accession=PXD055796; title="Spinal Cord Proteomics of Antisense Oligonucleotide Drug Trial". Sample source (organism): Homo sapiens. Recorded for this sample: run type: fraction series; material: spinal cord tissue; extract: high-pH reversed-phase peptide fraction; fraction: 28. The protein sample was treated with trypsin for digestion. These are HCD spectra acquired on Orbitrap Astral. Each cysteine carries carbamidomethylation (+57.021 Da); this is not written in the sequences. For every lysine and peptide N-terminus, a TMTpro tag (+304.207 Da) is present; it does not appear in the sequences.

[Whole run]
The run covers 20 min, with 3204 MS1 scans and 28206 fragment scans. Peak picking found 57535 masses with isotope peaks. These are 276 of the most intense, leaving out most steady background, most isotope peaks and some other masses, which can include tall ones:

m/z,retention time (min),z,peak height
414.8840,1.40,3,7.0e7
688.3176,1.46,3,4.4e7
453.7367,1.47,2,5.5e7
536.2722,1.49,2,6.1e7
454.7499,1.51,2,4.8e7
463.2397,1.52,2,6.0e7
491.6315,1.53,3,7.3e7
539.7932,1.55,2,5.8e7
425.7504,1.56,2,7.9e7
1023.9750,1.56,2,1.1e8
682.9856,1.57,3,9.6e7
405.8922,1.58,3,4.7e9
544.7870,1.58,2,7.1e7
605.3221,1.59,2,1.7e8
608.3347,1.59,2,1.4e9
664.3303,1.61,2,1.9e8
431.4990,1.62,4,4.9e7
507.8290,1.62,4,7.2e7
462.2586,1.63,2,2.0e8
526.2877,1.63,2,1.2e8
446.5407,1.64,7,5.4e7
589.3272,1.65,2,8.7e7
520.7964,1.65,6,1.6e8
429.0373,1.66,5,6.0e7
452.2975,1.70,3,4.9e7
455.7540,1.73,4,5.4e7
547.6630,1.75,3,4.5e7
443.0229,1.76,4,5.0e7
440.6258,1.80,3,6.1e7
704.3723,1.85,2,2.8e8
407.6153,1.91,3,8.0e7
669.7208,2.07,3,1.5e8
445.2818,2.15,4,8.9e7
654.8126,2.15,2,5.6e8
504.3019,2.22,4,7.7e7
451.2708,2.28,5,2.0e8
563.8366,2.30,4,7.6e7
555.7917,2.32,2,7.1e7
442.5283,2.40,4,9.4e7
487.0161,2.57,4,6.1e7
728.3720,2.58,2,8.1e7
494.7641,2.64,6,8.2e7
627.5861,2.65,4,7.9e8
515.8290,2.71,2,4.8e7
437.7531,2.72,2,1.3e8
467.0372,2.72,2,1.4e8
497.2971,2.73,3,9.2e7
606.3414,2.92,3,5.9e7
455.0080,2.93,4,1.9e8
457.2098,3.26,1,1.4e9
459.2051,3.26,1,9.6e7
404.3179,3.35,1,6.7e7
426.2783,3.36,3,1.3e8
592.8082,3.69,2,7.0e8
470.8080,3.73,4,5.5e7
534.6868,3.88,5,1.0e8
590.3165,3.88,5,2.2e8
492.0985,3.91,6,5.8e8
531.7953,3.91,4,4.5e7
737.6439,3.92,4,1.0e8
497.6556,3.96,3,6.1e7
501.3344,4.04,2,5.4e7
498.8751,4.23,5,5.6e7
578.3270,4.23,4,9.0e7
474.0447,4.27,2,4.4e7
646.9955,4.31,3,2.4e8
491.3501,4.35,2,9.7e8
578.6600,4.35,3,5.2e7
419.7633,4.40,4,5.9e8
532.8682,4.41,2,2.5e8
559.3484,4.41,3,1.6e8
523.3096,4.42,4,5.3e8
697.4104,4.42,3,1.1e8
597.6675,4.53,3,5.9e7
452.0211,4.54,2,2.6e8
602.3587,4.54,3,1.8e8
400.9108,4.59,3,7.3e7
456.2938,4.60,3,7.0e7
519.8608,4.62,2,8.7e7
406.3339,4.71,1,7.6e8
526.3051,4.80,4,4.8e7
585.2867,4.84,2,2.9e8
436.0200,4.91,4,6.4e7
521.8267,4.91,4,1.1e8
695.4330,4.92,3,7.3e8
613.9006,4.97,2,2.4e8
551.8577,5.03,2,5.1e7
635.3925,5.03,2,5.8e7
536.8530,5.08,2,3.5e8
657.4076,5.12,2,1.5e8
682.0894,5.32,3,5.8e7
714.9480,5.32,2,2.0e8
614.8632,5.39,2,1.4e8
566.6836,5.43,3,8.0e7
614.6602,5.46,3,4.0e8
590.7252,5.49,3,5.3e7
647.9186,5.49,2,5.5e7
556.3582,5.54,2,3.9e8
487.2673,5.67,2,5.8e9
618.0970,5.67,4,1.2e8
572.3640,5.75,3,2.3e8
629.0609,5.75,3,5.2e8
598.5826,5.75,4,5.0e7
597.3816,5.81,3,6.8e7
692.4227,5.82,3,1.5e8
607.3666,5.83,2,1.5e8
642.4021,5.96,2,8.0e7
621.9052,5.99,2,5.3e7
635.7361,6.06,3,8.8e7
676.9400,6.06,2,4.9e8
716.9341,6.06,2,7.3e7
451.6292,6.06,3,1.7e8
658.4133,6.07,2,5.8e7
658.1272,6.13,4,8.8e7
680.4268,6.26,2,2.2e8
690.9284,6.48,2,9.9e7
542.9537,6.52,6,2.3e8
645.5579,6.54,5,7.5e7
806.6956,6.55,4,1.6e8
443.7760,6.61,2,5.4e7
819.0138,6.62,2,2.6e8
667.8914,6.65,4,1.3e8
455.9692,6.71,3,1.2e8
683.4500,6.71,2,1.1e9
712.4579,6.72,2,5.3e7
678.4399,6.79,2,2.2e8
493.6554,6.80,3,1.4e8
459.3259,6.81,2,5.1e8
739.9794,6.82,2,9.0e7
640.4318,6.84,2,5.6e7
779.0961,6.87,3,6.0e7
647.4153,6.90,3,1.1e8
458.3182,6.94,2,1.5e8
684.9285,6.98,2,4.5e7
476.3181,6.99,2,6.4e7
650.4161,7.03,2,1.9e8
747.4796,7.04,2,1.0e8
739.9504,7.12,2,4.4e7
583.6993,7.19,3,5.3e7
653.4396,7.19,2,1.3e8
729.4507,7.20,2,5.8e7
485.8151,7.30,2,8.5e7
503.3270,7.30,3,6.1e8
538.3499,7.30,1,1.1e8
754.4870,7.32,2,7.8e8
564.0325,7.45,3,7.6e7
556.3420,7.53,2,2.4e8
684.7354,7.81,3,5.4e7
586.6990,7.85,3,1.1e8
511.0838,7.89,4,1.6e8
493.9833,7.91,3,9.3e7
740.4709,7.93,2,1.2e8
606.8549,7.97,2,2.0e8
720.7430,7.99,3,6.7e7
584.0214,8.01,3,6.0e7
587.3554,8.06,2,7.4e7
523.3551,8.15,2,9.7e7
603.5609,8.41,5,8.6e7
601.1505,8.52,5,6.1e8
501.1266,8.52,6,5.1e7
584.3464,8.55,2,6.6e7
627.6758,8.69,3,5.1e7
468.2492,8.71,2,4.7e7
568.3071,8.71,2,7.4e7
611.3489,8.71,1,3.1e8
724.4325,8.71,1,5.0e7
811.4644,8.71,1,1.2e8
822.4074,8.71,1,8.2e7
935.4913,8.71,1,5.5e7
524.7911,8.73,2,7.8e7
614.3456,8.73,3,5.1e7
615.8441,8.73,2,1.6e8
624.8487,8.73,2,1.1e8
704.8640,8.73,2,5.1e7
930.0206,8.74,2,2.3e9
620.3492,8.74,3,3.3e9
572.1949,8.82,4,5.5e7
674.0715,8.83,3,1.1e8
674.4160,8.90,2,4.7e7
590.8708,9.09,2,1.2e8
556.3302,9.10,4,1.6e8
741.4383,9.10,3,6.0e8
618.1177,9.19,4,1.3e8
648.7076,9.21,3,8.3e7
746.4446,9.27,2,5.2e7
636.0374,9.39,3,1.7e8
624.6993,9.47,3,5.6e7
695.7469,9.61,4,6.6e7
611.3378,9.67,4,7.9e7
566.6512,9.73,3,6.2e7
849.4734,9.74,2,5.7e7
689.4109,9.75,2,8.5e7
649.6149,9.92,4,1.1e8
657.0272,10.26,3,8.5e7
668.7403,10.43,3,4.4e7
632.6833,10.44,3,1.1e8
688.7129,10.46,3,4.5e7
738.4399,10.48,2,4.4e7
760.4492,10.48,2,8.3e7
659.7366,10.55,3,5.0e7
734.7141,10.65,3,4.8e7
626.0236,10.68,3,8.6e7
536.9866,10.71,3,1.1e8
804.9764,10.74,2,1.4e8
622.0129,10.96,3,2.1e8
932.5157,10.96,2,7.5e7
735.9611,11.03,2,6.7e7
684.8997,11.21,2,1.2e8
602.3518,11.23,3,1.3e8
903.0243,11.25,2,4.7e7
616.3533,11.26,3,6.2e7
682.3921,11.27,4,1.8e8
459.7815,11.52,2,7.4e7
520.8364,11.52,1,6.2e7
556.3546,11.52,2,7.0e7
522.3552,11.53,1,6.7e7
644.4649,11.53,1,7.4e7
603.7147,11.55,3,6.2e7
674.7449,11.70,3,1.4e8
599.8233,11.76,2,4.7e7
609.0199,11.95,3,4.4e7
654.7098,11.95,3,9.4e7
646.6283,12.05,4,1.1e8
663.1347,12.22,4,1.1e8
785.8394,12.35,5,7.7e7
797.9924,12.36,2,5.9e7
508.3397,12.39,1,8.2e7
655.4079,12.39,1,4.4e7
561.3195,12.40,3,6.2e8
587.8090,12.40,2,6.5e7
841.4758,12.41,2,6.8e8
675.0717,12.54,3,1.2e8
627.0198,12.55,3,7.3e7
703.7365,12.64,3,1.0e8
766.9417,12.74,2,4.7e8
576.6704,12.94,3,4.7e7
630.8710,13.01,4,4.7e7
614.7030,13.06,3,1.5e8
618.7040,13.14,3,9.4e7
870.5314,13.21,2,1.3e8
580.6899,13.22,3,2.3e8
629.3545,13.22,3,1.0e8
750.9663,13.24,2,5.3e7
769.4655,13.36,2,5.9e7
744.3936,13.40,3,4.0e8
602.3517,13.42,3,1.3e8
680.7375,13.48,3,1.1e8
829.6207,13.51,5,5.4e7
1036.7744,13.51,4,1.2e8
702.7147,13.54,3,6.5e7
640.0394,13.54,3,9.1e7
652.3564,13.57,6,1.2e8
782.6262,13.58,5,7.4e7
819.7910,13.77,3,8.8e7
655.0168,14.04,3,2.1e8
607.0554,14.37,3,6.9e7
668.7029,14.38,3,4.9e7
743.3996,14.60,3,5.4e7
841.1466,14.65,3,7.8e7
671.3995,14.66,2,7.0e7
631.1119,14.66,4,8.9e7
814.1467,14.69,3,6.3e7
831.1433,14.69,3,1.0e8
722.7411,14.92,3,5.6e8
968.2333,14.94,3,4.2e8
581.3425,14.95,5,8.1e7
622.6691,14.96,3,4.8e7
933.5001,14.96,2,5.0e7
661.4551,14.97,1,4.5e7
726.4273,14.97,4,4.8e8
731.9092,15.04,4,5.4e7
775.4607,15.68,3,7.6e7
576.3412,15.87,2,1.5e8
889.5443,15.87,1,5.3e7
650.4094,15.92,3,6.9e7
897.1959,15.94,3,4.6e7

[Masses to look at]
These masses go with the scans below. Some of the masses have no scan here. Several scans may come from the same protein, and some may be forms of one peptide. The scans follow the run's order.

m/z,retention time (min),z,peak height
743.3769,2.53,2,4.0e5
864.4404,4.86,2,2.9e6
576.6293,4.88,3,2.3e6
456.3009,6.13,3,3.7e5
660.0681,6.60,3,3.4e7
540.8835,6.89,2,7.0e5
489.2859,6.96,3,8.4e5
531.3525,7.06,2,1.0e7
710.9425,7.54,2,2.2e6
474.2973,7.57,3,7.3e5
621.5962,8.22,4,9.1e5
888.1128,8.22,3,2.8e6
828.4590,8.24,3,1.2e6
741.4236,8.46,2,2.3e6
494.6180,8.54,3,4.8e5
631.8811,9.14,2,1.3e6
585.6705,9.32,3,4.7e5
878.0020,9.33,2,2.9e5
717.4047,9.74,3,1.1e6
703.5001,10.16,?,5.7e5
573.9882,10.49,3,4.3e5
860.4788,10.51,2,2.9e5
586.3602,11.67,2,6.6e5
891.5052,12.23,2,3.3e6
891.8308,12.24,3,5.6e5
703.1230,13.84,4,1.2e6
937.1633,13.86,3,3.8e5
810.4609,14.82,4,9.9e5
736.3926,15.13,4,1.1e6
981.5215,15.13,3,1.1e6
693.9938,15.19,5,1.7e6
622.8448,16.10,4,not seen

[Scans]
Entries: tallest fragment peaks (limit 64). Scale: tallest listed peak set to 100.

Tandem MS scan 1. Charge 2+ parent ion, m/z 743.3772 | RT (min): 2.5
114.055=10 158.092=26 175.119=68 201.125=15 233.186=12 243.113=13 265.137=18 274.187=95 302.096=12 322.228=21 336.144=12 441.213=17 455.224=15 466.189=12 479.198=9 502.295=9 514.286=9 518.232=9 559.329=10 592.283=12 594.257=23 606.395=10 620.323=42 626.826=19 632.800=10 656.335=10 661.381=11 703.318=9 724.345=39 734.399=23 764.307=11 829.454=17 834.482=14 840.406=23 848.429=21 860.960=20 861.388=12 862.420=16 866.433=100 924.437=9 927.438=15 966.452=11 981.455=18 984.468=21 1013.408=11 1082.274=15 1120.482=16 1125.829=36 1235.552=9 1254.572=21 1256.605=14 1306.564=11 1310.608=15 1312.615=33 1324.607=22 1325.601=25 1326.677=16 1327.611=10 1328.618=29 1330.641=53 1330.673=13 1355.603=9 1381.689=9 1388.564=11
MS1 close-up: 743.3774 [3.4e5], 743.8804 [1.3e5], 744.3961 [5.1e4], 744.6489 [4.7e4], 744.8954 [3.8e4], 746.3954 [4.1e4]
Assigned peaks: 175.119 y1 +R, 274.187 y2 +V, 502.295 y4 +VE, 559.329 y5 +G, 866.433 y8 +GYS, 981.455 y9 +D, 620.323 b3 +AED, 840.406 b5 +GY, 927.438 b6 +S, 984.468 b7 +G, 158.092 y1-17, 848.429 y8-18, 966.452 b7-18, 302.096 EDG internal
Suggested sequence: AEDGYSGVEVR
Certainty: 99%

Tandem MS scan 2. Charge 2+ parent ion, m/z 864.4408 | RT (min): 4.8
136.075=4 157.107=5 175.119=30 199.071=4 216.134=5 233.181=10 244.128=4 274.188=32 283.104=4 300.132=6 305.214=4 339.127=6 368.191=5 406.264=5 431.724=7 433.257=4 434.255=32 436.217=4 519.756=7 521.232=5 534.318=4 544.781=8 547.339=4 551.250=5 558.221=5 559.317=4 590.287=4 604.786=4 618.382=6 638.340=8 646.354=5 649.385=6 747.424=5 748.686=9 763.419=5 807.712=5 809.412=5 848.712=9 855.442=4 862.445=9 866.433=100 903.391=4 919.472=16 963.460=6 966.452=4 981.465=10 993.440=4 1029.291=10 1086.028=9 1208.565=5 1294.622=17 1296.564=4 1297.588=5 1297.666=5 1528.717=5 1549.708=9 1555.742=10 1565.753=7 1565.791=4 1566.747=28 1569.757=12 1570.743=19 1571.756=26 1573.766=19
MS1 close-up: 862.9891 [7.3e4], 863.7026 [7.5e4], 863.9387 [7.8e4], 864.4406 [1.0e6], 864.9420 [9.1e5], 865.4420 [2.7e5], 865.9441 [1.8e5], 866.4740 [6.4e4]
Compared with scan 1, this peptide measures about 242.13 Da heavier. The peaks in common include that scan's y1, y2, y5, y8 and y9. Shifted by that mass: scan 1's b3 to 862.445 (b5 here).
Assigned peaks: 175.119 y1 +R, 274.188 y2 +V, 559.317 y5 +GVE, 646.354 y6 +S, 809.412 y7 +Y, 866.433 y8 +G, 981.465 y9 +D, 1294.622 y12 +LAE, 434.255 b1 +E, 547.339 b2 +L, 618.382 b3 +A, 747.424 b4 +E, 862.445 b5 +D, 919.472 b6 +G, 157.107 y1-18, 963.460 y9-18, 1208.565 b9-18, 406.264 a1, 855.442 parent-18(2+), 244.128 SGV internal, 136.075 imm(Y), 305.214 cleaved tag
Suggested sequence: ELAEDGYSGVEVR
Certainty: 99%

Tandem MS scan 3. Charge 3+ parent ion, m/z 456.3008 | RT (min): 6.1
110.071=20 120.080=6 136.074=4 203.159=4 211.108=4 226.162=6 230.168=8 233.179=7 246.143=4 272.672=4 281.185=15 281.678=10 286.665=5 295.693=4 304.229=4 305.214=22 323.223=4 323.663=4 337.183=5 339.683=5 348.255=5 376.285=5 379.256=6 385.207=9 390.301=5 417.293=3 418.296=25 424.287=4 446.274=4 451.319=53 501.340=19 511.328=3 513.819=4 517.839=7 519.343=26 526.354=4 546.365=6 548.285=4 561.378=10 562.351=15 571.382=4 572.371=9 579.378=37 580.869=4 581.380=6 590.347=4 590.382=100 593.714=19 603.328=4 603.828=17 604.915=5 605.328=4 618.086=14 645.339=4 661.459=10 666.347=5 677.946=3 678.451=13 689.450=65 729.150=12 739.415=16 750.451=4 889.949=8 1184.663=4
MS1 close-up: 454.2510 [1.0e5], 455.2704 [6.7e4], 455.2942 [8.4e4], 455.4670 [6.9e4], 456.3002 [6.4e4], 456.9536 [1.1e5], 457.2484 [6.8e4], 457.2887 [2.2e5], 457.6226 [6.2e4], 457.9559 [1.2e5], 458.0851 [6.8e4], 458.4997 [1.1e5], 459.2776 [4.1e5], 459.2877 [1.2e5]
Assigned peaks: 451.319 y1 +K, 226.162 y1(2+), 579.378 y2 +Q, 678.451 y3 +V, 418.296 b1 +L, 519.343 b2 +T, 590.382 b3 +A, 689.450 b4 +V, 562.351 y2-17, 281.678 y2-17(2+), 501.340 b2-18, 572.371 b3-18, 390.301 a1, 661.459 a4, 305.214 cleaved tag
Suggested sequence: LTAVVQK
Certainty: 99%

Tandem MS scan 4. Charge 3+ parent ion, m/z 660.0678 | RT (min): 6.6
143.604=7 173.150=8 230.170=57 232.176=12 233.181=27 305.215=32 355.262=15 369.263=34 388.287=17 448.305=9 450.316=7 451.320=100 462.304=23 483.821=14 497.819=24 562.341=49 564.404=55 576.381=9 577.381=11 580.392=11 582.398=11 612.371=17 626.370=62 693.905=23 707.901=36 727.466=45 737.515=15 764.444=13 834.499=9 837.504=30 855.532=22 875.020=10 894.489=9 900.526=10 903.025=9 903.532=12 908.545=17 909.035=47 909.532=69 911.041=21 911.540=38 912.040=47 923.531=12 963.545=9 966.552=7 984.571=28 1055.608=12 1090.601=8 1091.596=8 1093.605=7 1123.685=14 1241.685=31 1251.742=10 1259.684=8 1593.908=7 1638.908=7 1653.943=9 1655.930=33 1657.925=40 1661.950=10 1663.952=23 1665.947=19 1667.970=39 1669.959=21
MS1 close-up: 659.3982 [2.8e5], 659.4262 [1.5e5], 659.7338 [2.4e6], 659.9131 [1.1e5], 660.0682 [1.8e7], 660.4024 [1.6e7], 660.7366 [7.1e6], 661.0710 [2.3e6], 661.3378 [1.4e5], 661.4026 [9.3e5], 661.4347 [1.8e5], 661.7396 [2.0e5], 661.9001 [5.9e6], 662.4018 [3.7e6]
Assigned peaks: 451.320 y1 +K, 564.404 y2 +L, 727.466 y3 +Y, 855.532 y4 +Q, 984.571 y5 +E, 1055.608 y6 +A, 1241.685 y7 +W, 737.515 b1 +K, 369.263 b1(2+), 462.304 b2(2+) +W, 497.819 b3(2+) +A, 1123.685 b4 +E, 562.341 b4(2+), 1251.742 b5 +Q, 626.370 b5(2+), 707.901 b6(2+) +Y, 764.444 b7(2+) +L, 966.552 y5-18, 305.215 cleaved tag
Suggested sequence: KWAEQYLK
Certainty: 99%

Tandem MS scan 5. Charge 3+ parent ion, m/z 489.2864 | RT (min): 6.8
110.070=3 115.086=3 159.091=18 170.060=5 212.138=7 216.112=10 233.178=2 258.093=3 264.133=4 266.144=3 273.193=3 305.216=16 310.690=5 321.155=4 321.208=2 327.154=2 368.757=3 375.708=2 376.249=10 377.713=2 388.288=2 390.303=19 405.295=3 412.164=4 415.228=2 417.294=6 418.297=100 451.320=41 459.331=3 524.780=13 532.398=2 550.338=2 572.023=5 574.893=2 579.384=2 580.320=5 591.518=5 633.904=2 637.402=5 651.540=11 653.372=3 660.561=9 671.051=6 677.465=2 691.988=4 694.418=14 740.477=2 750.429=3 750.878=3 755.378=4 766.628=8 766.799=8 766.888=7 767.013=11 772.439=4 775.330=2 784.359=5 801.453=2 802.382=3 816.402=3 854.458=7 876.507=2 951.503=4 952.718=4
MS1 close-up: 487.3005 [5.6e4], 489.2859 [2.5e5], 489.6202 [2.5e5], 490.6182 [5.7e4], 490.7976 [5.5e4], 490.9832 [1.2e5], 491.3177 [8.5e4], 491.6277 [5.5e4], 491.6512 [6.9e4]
Assigned peaks: 451.320 y1 +K, 637.402 y2 +W, 694.418 y3 +G, 854.458 y4 +C, 951.503 y5 +P, 524.780 y6(2+) +P, 418.297 b1 +I, 772.439 b4 +PPC, 310.690 y2-17(2+), 390.303 a1, 412.164 PPCG internal, 159.091 imm(W), 305.216 cleaved tag
Suggested sequence: IPPCGWK
Certainty: 99%

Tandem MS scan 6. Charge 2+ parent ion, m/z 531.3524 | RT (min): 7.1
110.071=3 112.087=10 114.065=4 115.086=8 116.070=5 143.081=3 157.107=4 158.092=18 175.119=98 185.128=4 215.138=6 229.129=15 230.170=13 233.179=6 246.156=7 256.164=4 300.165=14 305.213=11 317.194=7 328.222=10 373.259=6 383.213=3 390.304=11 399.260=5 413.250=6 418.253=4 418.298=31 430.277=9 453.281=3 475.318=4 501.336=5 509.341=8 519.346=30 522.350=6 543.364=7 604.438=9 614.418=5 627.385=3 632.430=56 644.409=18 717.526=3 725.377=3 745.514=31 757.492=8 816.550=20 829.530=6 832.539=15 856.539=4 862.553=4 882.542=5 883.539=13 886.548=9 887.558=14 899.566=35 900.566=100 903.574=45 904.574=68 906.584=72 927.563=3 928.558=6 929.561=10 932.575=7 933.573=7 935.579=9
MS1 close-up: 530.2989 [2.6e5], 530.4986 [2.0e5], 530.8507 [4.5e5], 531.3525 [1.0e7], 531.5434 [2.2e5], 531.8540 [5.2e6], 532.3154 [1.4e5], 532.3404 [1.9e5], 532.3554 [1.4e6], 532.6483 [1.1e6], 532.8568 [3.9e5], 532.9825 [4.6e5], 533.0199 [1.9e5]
Assigned peaks: 175.119 y1 +R, 246.156 y2 +A, 317.194 y3 +A, 430.277 y4 +L, 543.364 y5 +I, 644.409 y6 +T, 418.298 b1 +L, 519.346 b2 +T, 632.430 b3 +I, 745.514 b4 +L, 816.550 b5 +A, 157.107 y1-18, 158.092 y1-17, 229.129 y2-17, 300.165 y3-17, 413.250 y4-17, 627.385 y6-17, 501.336 b2-18, 614.418 b3-18, 390.304 a1, 604.438 a3, 522.350 parent-18(2+), 115.086 AA-28 internal, 143.081 AA internal, 185.128 LA internal, 215.138 TI internal, 256.164 LAA internal, 328.222 TIL internal, 399.260 TILA internal, 112.087 imm(R-17), 305.213 cleaved tag
Suggested sequence: LTILAAR
Certainty: 99%

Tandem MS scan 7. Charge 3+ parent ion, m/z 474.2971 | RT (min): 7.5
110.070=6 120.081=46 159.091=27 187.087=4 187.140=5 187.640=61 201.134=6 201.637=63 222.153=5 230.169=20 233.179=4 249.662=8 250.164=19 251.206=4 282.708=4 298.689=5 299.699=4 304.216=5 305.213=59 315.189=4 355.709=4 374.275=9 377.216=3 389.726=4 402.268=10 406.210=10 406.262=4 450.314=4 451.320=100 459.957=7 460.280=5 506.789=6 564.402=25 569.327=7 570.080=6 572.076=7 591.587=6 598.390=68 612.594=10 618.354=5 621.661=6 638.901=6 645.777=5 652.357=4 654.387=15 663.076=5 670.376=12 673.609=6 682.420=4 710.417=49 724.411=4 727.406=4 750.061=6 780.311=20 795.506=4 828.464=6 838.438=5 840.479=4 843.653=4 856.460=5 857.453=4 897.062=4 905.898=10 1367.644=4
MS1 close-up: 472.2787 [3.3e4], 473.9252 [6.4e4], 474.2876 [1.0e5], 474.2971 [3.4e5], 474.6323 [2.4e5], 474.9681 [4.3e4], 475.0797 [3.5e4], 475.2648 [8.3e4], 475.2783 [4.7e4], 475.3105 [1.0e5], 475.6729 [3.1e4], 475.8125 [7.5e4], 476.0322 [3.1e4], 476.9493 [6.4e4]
Assigned peaks: 451.320 y1 +K, 598.390 y2 +F, 299.699 y2(2+), 402.268 b1 +P, 710.417 b4 +PPN, 374.275 a1, 682.420 a4, 120.081 imm(F), 305.213 cleaved tag
Suggested sequence: PPPNLFK
Certainty: 90%

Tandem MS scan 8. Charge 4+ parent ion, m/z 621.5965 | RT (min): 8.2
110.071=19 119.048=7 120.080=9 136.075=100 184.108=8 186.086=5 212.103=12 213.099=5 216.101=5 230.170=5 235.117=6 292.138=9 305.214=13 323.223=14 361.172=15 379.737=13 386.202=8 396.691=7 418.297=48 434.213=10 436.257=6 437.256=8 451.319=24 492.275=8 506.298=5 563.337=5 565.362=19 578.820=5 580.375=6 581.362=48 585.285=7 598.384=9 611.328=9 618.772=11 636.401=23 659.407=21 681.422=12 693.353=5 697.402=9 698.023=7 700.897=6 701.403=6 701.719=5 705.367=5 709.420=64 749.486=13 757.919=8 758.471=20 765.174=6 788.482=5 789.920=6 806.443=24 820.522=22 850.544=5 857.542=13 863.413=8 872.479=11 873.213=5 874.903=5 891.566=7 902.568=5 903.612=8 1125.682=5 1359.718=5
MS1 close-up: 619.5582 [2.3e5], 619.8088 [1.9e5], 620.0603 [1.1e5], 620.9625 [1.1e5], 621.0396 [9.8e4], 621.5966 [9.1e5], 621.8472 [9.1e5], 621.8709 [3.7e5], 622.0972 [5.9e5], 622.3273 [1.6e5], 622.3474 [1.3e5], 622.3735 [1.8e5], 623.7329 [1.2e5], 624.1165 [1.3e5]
Assigned peaks: 451.319 y1 +K, 565.362 y2 +N, 636.401 y3 +A, 749.486 y4 +L, 820.522 y5 +A, 891.566 y6 +A, 1125.682 y8 +PH, 563.337 y8(2+), 700.897 y11(2+) +FAG, 757.919 y12(2+) +N, 806.443 y13(2+) +P, 418.297 b1 +L, 581.362 b2 +Y, 709.420 b3 +Q, 872.479 b4 +Y, 506.298 y7-17(2+), 681.422 a3, 184.108 PN-28 internal, 186.086 AN internal, 212.103 PN internal, 235.117 PH internal, 292.138 GPH internal, 110.071 imm(H), 120.080 imm(F), 136.075 imm(Y), 305.214 cleaved tag, 701.403 y11(2+) 13C
Suggested sequence: LYQYPNFAGPHAALANK
Certainty: 99%

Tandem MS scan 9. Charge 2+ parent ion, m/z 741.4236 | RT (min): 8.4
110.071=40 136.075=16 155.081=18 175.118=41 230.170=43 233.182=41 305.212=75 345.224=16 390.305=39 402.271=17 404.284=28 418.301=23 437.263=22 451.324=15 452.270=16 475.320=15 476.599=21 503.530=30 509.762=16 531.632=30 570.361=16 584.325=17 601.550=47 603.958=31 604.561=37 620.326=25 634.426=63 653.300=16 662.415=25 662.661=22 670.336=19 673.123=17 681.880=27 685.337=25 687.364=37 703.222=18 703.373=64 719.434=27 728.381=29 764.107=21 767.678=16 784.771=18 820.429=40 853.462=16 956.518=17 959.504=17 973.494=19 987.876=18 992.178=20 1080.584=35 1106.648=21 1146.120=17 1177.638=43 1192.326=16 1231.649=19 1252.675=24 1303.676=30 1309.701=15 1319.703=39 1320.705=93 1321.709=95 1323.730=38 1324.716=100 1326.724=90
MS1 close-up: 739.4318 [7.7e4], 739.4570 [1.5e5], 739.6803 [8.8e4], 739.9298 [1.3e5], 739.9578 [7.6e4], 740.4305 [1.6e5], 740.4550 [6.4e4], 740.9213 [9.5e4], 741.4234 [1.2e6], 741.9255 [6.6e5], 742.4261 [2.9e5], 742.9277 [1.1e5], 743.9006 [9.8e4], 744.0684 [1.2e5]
Assigned peaks: 175.118 y1 +R, 345.224 y3 +GI, 820.429 y8, 1080.584 y10 +LF, 402.271 b1 +P, 662.415 b3 +LF, 719.434 b4 +G, 634.426 a3, 136.075 imm(Y), 305.212 cleaved tag
Suggested sequence: PLFGPGYTGIR
Certainty: 55%
Close rivals: something else, probability 45%

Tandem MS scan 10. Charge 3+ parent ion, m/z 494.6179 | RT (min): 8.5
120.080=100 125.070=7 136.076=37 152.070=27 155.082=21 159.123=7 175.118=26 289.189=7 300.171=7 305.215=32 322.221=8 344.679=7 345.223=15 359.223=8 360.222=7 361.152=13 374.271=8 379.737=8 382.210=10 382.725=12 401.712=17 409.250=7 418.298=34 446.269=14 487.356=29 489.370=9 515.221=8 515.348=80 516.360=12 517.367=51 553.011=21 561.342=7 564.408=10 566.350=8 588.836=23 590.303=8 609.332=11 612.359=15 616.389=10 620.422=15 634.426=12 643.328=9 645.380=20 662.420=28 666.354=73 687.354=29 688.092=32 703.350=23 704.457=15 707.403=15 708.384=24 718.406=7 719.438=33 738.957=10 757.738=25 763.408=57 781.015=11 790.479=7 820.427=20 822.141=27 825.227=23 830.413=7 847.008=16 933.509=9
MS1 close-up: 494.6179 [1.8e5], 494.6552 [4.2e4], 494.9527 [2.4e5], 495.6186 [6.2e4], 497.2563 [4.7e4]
Assigned peaks: 175.118 y1 +R, 345.223 y3 +GI, 446.269 y4 +T, 609.332 y5 +Y, 666.354 y6 +G, 763.408 y7 +P, 382.210 y7(2+), 820.427 y8 +G, 515.348 b2 +PL, 662.420 b3 +F, 719.438 b4 +G, 401.712 y8-18(2+), 374.271 a1, 487.356 a2, 634.426 a3, 155.082 GP internal, 120.080 imm(F), 136.076 imm(Y), 305.215 cleaved tag
Suggested sequence: PLFGPGYTGIR
Certainty: 99%

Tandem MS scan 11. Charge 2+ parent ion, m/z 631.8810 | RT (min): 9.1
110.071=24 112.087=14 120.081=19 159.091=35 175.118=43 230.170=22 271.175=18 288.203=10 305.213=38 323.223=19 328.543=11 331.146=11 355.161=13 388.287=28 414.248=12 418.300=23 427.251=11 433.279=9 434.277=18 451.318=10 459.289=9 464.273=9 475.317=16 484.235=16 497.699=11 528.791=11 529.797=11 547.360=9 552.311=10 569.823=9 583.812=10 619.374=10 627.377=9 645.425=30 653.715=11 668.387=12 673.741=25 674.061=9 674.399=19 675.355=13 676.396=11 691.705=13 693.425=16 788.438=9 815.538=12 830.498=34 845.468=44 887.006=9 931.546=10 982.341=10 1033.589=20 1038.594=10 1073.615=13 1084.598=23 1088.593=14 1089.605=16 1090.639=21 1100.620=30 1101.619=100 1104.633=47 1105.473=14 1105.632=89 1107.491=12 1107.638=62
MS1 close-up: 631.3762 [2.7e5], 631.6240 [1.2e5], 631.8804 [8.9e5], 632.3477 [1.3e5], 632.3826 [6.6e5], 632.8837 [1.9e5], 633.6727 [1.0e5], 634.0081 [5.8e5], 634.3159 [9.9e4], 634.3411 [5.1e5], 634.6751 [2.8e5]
Assigned peaks: 175.118 y1 +R, 288.203 y2 +L, 675.355 y6, 788.438 y7 +L, 845.468 y8 +G, 418.300 b1 +L, 475.317 b2 +G, 645.425 b4 +LG, 815.538 b6 +LG, 271.175 y2-17, 112.087 imm(R-17), 305.213 cleaved tag
Suggested sequence: LGLGLGCLR
Certainty: 99%

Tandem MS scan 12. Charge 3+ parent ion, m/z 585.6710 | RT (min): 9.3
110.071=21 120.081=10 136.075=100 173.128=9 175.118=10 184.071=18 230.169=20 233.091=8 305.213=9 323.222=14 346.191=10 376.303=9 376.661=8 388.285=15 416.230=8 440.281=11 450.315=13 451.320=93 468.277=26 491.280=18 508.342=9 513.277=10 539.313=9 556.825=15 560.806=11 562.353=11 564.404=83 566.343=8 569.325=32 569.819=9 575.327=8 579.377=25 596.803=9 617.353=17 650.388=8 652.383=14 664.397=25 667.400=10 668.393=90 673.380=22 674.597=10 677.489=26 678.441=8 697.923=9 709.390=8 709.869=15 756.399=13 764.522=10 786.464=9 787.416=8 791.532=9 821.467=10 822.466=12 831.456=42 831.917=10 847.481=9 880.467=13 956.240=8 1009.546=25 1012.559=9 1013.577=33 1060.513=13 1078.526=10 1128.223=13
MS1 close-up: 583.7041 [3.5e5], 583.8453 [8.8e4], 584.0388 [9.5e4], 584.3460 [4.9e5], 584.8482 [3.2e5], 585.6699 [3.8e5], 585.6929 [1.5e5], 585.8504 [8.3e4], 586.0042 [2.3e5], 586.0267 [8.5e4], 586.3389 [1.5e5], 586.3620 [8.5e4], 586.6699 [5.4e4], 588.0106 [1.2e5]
Assigned peaks: 451.320 y1 +K, 564.404 y2 +I, 677.489 y3 +L, 764.522 y4 +S, 468.277 b1 +Y, 569.325 b2 +T, 668.393 b3 +V, 831.456 b4 +Y, 1078.526 b6 +CS, 650.388 b3-18, 1060.513 b6-18, 440.281 a1, 136.075 imm(Y), 305.213 cleaved tag
Suggested sequence: YTVYCSLIK
Certainty: 99%

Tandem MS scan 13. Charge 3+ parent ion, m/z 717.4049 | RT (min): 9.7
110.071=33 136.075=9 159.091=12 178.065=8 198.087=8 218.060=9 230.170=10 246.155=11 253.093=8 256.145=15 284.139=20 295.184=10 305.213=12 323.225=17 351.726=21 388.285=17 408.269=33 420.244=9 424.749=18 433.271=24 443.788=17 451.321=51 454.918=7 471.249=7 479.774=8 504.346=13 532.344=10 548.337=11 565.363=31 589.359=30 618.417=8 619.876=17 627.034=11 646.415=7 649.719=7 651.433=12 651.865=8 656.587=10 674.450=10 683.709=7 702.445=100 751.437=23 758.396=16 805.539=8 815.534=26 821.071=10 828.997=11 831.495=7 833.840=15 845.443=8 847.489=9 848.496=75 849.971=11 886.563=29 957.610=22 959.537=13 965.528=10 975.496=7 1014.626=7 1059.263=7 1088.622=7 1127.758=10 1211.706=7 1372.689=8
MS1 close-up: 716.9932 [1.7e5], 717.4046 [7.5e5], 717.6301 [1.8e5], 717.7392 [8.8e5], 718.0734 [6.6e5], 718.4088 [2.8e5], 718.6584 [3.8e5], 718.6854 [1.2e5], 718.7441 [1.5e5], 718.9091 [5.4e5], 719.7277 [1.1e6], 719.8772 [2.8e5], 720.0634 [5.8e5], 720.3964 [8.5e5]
Assigned peaks: 451.321 y1 +K, 565.363 y2 +N, 751.437 y3 +W, 848.496 y4 +P, 424.749 y4(2+), 433.271 b1 +Q, 532.344 b2 +V, 589.359 b3 +G, 702.445 b4 +L, 815.534 b5 +L, 886.563 b6 +A, 957.610 b7 +A, 1014.626 b8 +G, 548.337 y2-17, 959.537 y5-17, 504.346 a2, 674.450 a4, 218.060 GC internal, 256.145 PW-28 internal, 284.139 PW internal, 159.091 imm(W), 305.213 cleaved tag
Suggested sequence: QVGLLAAGCQPWNK
Certainty: 99%

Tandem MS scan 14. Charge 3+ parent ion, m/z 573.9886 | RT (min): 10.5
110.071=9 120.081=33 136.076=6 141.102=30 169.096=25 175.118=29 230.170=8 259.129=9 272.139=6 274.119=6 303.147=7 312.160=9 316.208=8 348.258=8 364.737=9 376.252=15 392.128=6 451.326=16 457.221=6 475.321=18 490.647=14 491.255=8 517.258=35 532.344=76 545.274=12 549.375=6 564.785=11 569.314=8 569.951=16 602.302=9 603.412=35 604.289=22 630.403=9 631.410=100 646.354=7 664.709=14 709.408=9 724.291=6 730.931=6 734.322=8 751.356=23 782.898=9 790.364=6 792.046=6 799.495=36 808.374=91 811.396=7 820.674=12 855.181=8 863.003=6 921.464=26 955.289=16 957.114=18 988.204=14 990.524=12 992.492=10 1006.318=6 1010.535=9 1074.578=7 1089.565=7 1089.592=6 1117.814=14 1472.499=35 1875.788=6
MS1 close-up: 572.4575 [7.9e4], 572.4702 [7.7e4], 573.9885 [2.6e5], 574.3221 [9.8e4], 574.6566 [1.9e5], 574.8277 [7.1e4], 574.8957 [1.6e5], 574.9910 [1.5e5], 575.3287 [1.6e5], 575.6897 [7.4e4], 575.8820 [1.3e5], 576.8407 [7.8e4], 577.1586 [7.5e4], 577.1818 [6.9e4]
Assigned peaks: 175.118 y1 +R, 517.258 y4 +PMN, 259.129 y4(2+), 604.289 y5 +S, 751.356 y6 +F, 808.374 y7 +G, 921.464 y8 +L, 992.492 y9 +A, 1089.565 y10 +P, 545.274 y10(2+), 376.252 b1 +A, 475.321 b2 +V, 532.344 b3 +G, 631.410 b4 +V, 799.495 b6 +PA, 272.139 y2-17, 734.322 y6-17, 790.364 y7-18, 348.258 a1, 603.412 a4, 141.102 PA-28 internal, 169.096 PA internal, 120.081 imm(F)
Suggested sequence: AVGVPALGFSPMNR
Certainty: 99%

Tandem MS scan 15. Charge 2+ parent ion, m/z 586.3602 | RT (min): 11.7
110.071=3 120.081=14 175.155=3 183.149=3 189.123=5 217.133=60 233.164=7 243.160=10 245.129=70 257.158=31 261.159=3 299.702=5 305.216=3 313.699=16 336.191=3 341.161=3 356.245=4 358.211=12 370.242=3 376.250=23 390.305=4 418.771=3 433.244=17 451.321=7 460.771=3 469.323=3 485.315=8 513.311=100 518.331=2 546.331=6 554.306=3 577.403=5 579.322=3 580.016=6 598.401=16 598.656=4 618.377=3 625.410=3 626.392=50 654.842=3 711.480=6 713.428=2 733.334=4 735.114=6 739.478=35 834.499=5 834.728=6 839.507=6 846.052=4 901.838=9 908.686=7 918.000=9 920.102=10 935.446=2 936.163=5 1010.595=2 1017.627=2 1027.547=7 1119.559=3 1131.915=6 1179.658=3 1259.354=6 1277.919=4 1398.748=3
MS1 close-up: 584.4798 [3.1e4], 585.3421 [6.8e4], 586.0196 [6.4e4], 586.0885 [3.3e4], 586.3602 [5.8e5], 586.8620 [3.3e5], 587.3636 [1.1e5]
Assigned peaks: 189.123 y2 +LG, 336.191 y3 +F, 433.244 y4 +P, 546.331 y5 +I, 376.250 b1 +A, 513.311 b2 +H, 626.392 b3 +I, 739.478 b4 +I, 370.242 b4(2+), 418.771 b5(2+) +P, 485.315 a2, 598.401 a3, 711.480 a4, 217.133 PF-28 internal, 233.164 FL-28 internal, 245.129 PF internal, 261.159 FL internal, 358.211 IPF internal, 110.071 imm(H), 120.081 imm(F), 305.216 cleaved tag
Suggested sequence: AHIIPFLG
Certainty: 99%

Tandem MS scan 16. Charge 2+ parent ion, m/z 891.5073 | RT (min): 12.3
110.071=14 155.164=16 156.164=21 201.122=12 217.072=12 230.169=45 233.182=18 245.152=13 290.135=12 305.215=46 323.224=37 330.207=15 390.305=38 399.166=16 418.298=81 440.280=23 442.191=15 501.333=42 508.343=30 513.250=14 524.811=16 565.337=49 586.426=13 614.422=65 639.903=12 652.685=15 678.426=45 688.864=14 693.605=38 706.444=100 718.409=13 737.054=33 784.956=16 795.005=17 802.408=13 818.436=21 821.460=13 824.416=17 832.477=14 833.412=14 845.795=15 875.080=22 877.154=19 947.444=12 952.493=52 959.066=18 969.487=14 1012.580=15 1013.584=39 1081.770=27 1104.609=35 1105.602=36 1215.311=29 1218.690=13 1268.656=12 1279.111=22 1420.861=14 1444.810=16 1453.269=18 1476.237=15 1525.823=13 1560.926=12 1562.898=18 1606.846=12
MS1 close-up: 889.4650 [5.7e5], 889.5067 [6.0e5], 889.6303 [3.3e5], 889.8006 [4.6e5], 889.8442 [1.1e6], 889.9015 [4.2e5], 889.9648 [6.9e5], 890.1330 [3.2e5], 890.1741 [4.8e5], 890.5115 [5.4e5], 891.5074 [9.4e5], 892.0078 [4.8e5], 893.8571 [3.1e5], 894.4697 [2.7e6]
Assigned peaks: 508.343 y2 +GK, 706.444 y4 +PT, 821.460 y5 +D, 1104.609 y7 +PW, 418.298 b1 +I, 565.337 b2 +M(ox), 678.426 b3 +L, 614.422 b3-64, 1012.580 b6-64, 390.305 a1, 399.166 PWD internal, 305.215 cleaved tag, 1105.602 y7 13C
Suggested sequence: IM(ox)LPWDPTGK
Certainty: 99%

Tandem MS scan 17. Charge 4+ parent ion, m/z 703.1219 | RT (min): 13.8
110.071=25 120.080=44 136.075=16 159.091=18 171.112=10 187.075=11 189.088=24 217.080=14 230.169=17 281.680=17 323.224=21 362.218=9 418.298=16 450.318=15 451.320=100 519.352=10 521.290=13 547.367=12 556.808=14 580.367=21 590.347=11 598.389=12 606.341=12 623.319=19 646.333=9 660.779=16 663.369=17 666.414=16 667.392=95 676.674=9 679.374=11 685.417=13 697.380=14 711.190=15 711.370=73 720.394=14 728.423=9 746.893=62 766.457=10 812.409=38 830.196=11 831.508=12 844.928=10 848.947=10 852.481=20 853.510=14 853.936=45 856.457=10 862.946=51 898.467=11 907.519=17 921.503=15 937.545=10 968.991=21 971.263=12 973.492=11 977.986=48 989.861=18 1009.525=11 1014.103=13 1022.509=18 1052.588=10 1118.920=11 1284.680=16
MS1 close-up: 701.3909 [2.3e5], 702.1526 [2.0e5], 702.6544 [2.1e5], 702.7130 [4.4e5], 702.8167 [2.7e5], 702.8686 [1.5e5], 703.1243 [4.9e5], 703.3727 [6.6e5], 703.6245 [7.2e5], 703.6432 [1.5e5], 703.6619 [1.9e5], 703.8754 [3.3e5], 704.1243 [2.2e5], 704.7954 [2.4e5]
Assigned peaks: 451.320 y1 +K, 580.367 y2 +E, 667.392 y3 +S, 766.457 y4 +V, 418.298 b1 +L, 519.352 b2 +T, 666.414 b3 +F, 852.481 b5 +GE, 1052.588 b7 +SL, 1284.680 b9 +MT, 711.370 b10(2+) +H, 746.893 b11(2+) +A, 812.409 b12(2+) +M, 862.946 b13(2+) +T, 1022.509 b16(2+) +FTA, 281.680 y2-18(2+), 921.503 b6-18, 853.936 b13-18(2+), 977.986 b15-18(2+), 171.112 AV internal, 189.088 ES-28 internal, 217.080 ES internal, 110.071 imm(H), 120.080 imm(F)
Suggested sequence: LTFGESLMTHAMTFTAVSEK
Certainty: 99%

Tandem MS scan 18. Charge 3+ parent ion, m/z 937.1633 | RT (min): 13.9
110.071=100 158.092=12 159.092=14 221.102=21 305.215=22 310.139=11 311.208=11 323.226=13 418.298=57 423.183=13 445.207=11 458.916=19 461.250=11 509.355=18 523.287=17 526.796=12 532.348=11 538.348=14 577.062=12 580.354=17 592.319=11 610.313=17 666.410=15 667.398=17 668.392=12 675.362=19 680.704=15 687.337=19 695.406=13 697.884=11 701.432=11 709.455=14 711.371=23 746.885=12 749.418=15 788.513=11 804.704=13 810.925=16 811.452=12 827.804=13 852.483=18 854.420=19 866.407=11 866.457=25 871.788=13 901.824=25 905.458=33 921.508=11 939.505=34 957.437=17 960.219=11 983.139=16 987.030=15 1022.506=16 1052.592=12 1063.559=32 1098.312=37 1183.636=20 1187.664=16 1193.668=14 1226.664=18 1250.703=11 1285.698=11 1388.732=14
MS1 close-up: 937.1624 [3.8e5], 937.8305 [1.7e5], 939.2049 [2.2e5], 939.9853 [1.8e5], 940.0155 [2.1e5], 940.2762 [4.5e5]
The same neutral mass as scan 17, in a different charge state and at about the same time. Recurring here: scan 17's b3, b5, b7, b10(2+), b11(2+), b16(2+), y2 and y3.
Assigned peaks: 580.354 y2 +EK, 667.398 y3 +S, 1388.732 y10, 418.298 b1 +L, 666.410 b3 +TF, 852.483 b5 +GE, 939.505 b6 +S, 1052.592 b7 +L, 1183.636 b8 +M, 711.371 b10(2+) +TH, 746.885 b11(2+) +A, 1022.506 b16(2+), 749.418 y4-17, 921.508 b6-18, 110.071 imm(H), 305.215 cleaved tag
Suggested sequence: LTFGESLMTHAMTFTAVSEK
Certainty: 99%

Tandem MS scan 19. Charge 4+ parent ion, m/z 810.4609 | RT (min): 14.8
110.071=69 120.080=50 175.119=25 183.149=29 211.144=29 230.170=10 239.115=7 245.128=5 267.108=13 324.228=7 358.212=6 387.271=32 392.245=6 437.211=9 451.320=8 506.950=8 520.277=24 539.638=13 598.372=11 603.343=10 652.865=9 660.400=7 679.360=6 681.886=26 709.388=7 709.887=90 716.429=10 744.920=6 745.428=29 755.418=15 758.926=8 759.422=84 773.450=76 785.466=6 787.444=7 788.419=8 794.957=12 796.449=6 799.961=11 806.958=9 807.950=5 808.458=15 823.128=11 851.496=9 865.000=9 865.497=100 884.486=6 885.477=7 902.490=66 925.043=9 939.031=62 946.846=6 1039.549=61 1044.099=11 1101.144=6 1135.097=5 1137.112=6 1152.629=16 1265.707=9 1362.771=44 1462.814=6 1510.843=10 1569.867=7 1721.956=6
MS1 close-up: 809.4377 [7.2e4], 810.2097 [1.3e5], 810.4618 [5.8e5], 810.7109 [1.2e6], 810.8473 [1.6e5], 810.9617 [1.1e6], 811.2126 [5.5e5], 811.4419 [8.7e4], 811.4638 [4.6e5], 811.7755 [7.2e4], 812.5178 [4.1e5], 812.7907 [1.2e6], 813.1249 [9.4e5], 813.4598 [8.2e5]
Assigned peaks: 175.119 y1 +R, 387.271 y3 +VI, 603.343 y5 +TD, 716.429 y6 +L, 773.450 y7 +G, 902.490 y8 +E, 1039.549 y9 +H, 520.277 y9(2+), 1152.629 y10 +L, 1265.707 y11 +L, 1362.771 y12 +P, 681.886 y12(2+), 755.418 y13(2+) +F, 392.245 b1 +S, 652.865 b9(2+), 709.887 b10(2+) +N, 759.422 b11(2+) +V, 865.497 b13(2+) +VI, 939.031 b14(2+) +F, 1044.099 b16(2+) +PL, 884.486 y8-18, 183.149 PL-28 internal, 211.144 PL internal, 245.128 FP internal, 267.108 HE internal, 324.228 PLL internal, 358.212 IFP internal, 437.211 LHEG internal, 110.071 imm(H), 120.080 imm(F)
Suggested sequence: SFQAERPALNVVIFPLLHEGLTDVIR
Certainty: 99%

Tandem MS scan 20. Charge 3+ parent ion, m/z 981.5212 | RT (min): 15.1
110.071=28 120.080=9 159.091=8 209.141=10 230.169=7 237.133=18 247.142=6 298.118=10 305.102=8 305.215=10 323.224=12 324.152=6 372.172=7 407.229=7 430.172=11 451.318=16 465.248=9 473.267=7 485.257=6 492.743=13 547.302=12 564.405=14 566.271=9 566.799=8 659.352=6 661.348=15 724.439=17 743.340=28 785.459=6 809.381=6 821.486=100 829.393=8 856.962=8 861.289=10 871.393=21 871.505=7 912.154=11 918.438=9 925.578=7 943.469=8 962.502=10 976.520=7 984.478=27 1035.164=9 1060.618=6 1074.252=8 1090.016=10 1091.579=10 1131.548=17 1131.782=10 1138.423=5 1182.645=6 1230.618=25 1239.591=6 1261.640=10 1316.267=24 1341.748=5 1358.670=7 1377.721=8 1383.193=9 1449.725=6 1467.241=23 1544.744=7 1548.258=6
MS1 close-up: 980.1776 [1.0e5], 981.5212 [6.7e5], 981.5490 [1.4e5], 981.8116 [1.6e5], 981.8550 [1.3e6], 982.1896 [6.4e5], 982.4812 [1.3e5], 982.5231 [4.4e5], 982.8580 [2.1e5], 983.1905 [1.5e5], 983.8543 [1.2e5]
Assigned peaks: 451.318 y1 +K, 564.405 y2 +L, 724.439 y3 +C, 821.486 y4 +P, 856.962 y11(2+), 465.248 b1 +C, 743.340 b3 +YD, 871.393 b4 +Q, 984.478 b5 +L, 1131.548 b6 +F, 1230.618 b7 +V, 1358.670 b8 +Q, 1544.744 b9 +W, 209.141 HV-28 internal, 237.133 HV internal, 247.142 FV internal, 430.172 QWD internal, 110.071 imm(H), 120.080 imm(F), 159.091 imm(W), 305.215 cleaved tag
Suggested sequence: CYDQLFVQWDLLHVPCLK
Certainty: 99%

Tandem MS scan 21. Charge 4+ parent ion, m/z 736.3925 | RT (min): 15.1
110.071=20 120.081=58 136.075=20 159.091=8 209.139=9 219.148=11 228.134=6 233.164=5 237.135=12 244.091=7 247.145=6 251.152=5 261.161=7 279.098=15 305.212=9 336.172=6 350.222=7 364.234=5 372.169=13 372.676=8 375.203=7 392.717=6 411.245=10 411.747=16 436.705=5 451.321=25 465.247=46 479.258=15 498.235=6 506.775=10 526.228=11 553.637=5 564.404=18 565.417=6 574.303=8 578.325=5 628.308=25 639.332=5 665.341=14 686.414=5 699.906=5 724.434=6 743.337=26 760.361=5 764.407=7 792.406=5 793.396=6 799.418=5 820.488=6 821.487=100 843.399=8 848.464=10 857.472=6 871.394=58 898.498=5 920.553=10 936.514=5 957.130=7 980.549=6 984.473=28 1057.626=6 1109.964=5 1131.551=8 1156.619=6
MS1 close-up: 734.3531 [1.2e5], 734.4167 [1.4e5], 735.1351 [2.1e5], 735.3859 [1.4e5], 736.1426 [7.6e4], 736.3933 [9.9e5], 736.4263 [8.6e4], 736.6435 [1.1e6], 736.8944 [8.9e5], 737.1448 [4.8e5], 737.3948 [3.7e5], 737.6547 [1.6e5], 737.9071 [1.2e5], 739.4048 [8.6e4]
The same neutral mass as scan 20, at another charge and at about the same time. Shared peaks include scan 20's b3, b4, b5, b6, y1, y2, y3 and y4.
Assigned peaks: 451.321 y1 +K, 564.404 y2 +L, 724.434 y3 +C, 821.487 y4 +P, 411.245 y4(2+), 920.553 y5 +V, 1057.626 y6 +H, 699.906 y9(2+) +DLL, 465.247 b1 +C, 628.308 b2 +Y, 743.337 b3 +D, 871.394 b4 +Q, 984.473 b5 +L, 1131.551 b6 +F, 848.464 y11-17(2+), 843.399 a4, 209.139 HV-28 internal, 219.148 FV-28 internal, 228.134 VQ internal, 233.164 LF-28 internal, 237.135 HV internal, 244.091 DQ internal, 247.145 FV internal, 251.152 LH internal, 261.161 LF internal, 279.098 YD internal, 350.222 LHV internal, 364.234 LLH internal, 375.203 FVQ internal, 479.258 DLLH internal, 110.071 imm(H), 120.081 imm(F), 136.075 imm(Y), 159.091 imm(W), 305.212 cleaved tag
Suggested sequence: CYDQLFVQWDLLHVPCLK
Certainty: 99%

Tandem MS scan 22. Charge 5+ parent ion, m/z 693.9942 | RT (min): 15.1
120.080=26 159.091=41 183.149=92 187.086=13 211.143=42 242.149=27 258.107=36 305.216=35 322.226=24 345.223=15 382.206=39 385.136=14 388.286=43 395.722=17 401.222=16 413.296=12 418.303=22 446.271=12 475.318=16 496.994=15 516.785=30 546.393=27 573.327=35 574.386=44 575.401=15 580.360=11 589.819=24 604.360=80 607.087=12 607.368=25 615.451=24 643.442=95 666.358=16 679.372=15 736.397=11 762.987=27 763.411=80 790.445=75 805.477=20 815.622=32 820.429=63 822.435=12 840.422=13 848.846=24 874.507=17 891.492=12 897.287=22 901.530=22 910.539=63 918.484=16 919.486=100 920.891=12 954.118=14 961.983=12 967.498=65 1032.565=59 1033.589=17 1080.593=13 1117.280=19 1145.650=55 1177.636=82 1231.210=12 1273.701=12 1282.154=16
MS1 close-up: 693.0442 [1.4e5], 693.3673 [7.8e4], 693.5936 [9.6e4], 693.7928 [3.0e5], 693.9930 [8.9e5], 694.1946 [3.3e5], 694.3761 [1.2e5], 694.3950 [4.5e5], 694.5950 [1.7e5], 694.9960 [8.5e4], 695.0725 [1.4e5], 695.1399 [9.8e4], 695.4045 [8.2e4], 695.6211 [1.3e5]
Assigned peaks: 345.223 y3 +GIR, 446.271 y4 +T, 666.358 y6 +GY, 763.411 y7 +P, 382.206 y7(2+), 820.429 y8 +G, 967.498 y9 +F, 1080.593 y10 +L, 1177.636 y11 +P, 805.477 y12(2+) +K, 910.539 y14(2+) +PL, 607.368 y14(3+), 418.303 b1 +I, 475.318 b2 +G, 604.360 b3 +E, 790.445 b4 +W, 919.486 b5 +E, 1032.565 b6 +L, 1145.650 b7 +I, 1273.701 b8 +Q, 901.530 y14-18(2+), 891.492 a5, 183.149 PL-28 internal, 211.143 PL internal, 242.149 IQ internal, 258.107 QE internal, 546.393 LK internal, 643.442 PLK internal, 120.080 imm(F), 159.091 imm(W), 305.216 cleaved tag
Suggested sequence: IGEWELIQESGVPLKPLFGPGYTGIR selected as M+1
Certainty: 99%

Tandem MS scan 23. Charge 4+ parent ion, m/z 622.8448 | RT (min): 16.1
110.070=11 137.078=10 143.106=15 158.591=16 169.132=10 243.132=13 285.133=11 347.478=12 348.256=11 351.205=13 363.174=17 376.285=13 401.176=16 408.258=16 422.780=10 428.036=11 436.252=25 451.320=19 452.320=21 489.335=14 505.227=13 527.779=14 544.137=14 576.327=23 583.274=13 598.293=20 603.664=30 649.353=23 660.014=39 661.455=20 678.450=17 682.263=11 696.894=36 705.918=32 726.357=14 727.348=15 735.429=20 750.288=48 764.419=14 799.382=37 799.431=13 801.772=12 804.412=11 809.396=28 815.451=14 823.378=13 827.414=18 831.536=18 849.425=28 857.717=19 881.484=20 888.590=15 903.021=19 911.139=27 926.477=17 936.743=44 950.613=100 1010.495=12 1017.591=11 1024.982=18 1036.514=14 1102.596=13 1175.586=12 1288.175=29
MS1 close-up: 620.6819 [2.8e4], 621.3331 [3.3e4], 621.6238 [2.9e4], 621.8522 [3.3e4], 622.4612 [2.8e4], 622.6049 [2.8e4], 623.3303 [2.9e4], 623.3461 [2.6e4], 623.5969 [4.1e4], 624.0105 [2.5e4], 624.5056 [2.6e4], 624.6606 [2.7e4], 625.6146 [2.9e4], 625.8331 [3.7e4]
Assigned peaks: 451.320 y1 +K, 678.450 y3 +LN, 726.357 b3 +YEE, 827.414 b4 +T, 926.477 b5 +V, 809.396 b4-18
Suggested sequence: YEETVFYGLQYILNK
Certainty: 90%

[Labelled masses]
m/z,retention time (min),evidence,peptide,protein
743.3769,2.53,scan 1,AEDGYSGVEVR,RPS3
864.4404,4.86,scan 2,ELAEDGYSGVEVR,RPS3
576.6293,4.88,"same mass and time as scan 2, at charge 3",ELAEDGYSGVEVR,RPS3
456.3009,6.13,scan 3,LTAVVQK,RPS3
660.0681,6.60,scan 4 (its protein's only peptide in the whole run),KWAEQYLK,ERP29 (rests on one peptide)
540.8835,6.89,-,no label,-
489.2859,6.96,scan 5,IPPCGWK,USP5
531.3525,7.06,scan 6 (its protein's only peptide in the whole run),LTILAAR,MYLK (rests on one peptide)
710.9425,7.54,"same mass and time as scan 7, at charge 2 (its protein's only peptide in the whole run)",PPPNLFK,CAPN2 (rests on one peptide)
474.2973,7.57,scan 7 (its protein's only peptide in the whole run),PPPNLFK,CAPN2 (rests on one peptide)
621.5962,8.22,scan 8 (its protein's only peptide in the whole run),LYQYPNFAGPHAALANK,EIF2A (rests on one peptide)
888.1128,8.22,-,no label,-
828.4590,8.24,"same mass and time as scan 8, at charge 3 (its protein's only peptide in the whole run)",LYQYPNFAGPHAALANK,EIF2A (rests on one peptide)
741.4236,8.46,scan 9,PLFGPGYTGIR (uncertain),"USP5, if the peptide is right"
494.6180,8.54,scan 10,PLFGPGYTGIR,USP5
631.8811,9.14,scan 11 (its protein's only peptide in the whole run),LGLGLGCLR,NUDT16L1 (rests on one peptide)
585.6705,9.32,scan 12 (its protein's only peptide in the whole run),YTVYCSLIK,EIF3M (rests on one peptide)
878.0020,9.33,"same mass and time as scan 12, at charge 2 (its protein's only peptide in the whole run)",YTVYCSLIK,EIF3M (rests on one peptide)
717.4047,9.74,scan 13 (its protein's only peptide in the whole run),QVGLLAAGCQPWNK,WDR17 (rests on one peptide)
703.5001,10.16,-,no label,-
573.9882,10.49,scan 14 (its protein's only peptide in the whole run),AVGVPALGFSPMNR,ACY1 (rests on one peptide)
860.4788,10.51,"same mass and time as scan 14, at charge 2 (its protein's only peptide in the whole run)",AVGVPALGFSPMNR,ACY1 (rests on one peptide)
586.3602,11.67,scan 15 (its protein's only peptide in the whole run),AHIIPFLG,PPT1 (rests on one peptide)
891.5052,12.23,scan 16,IM(ox)LPWDPTGK,RPS3
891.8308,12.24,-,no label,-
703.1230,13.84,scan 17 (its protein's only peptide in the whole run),LTFGESLMTHAMTFTAVSEK,BLMH (rests on one peptide)
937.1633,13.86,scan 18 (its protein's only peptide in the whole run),LTFGESLMTHAMTFTAVSEK,BLMH (rests on one peptide)
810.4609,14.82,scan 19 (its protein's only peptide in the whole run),SFQAERPALNVVIFPLLHEGLTDVIR,FBXL18 (rests on one peptide)
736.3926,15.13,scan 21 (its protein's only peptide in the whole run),CYDQLFVQWDLLHVPCLK,MPDU1 (rests on one peptide)
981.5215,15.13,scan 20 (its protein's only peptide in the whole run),CYDQLFVQWDLLHVPCLK,MPDU1 (rests on one peptide)
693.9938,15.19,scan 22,IGEWELIQESGVPLKPLFGPGYTGIR selected as M+1,USP5
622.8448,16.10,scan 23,YEETVFYGLQYILNK,NAMPT

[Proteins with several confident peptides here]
- Scans 1, 2, 3 and 16: 4 peptides of Small ribosomal subunit protein uS3 (RPS3, P23396). These scans cover residues 28-40, 69-75 and 188-197 of its 243 residues.
- Scans 5, 10 and 22: 3 peptides of Ubiquitin carboxyl-terminal hydrolase 5 (USP5, P45974). These scans cover residues 192-198 and 304-329 of its 858 residues. Scan 9 may belong here too.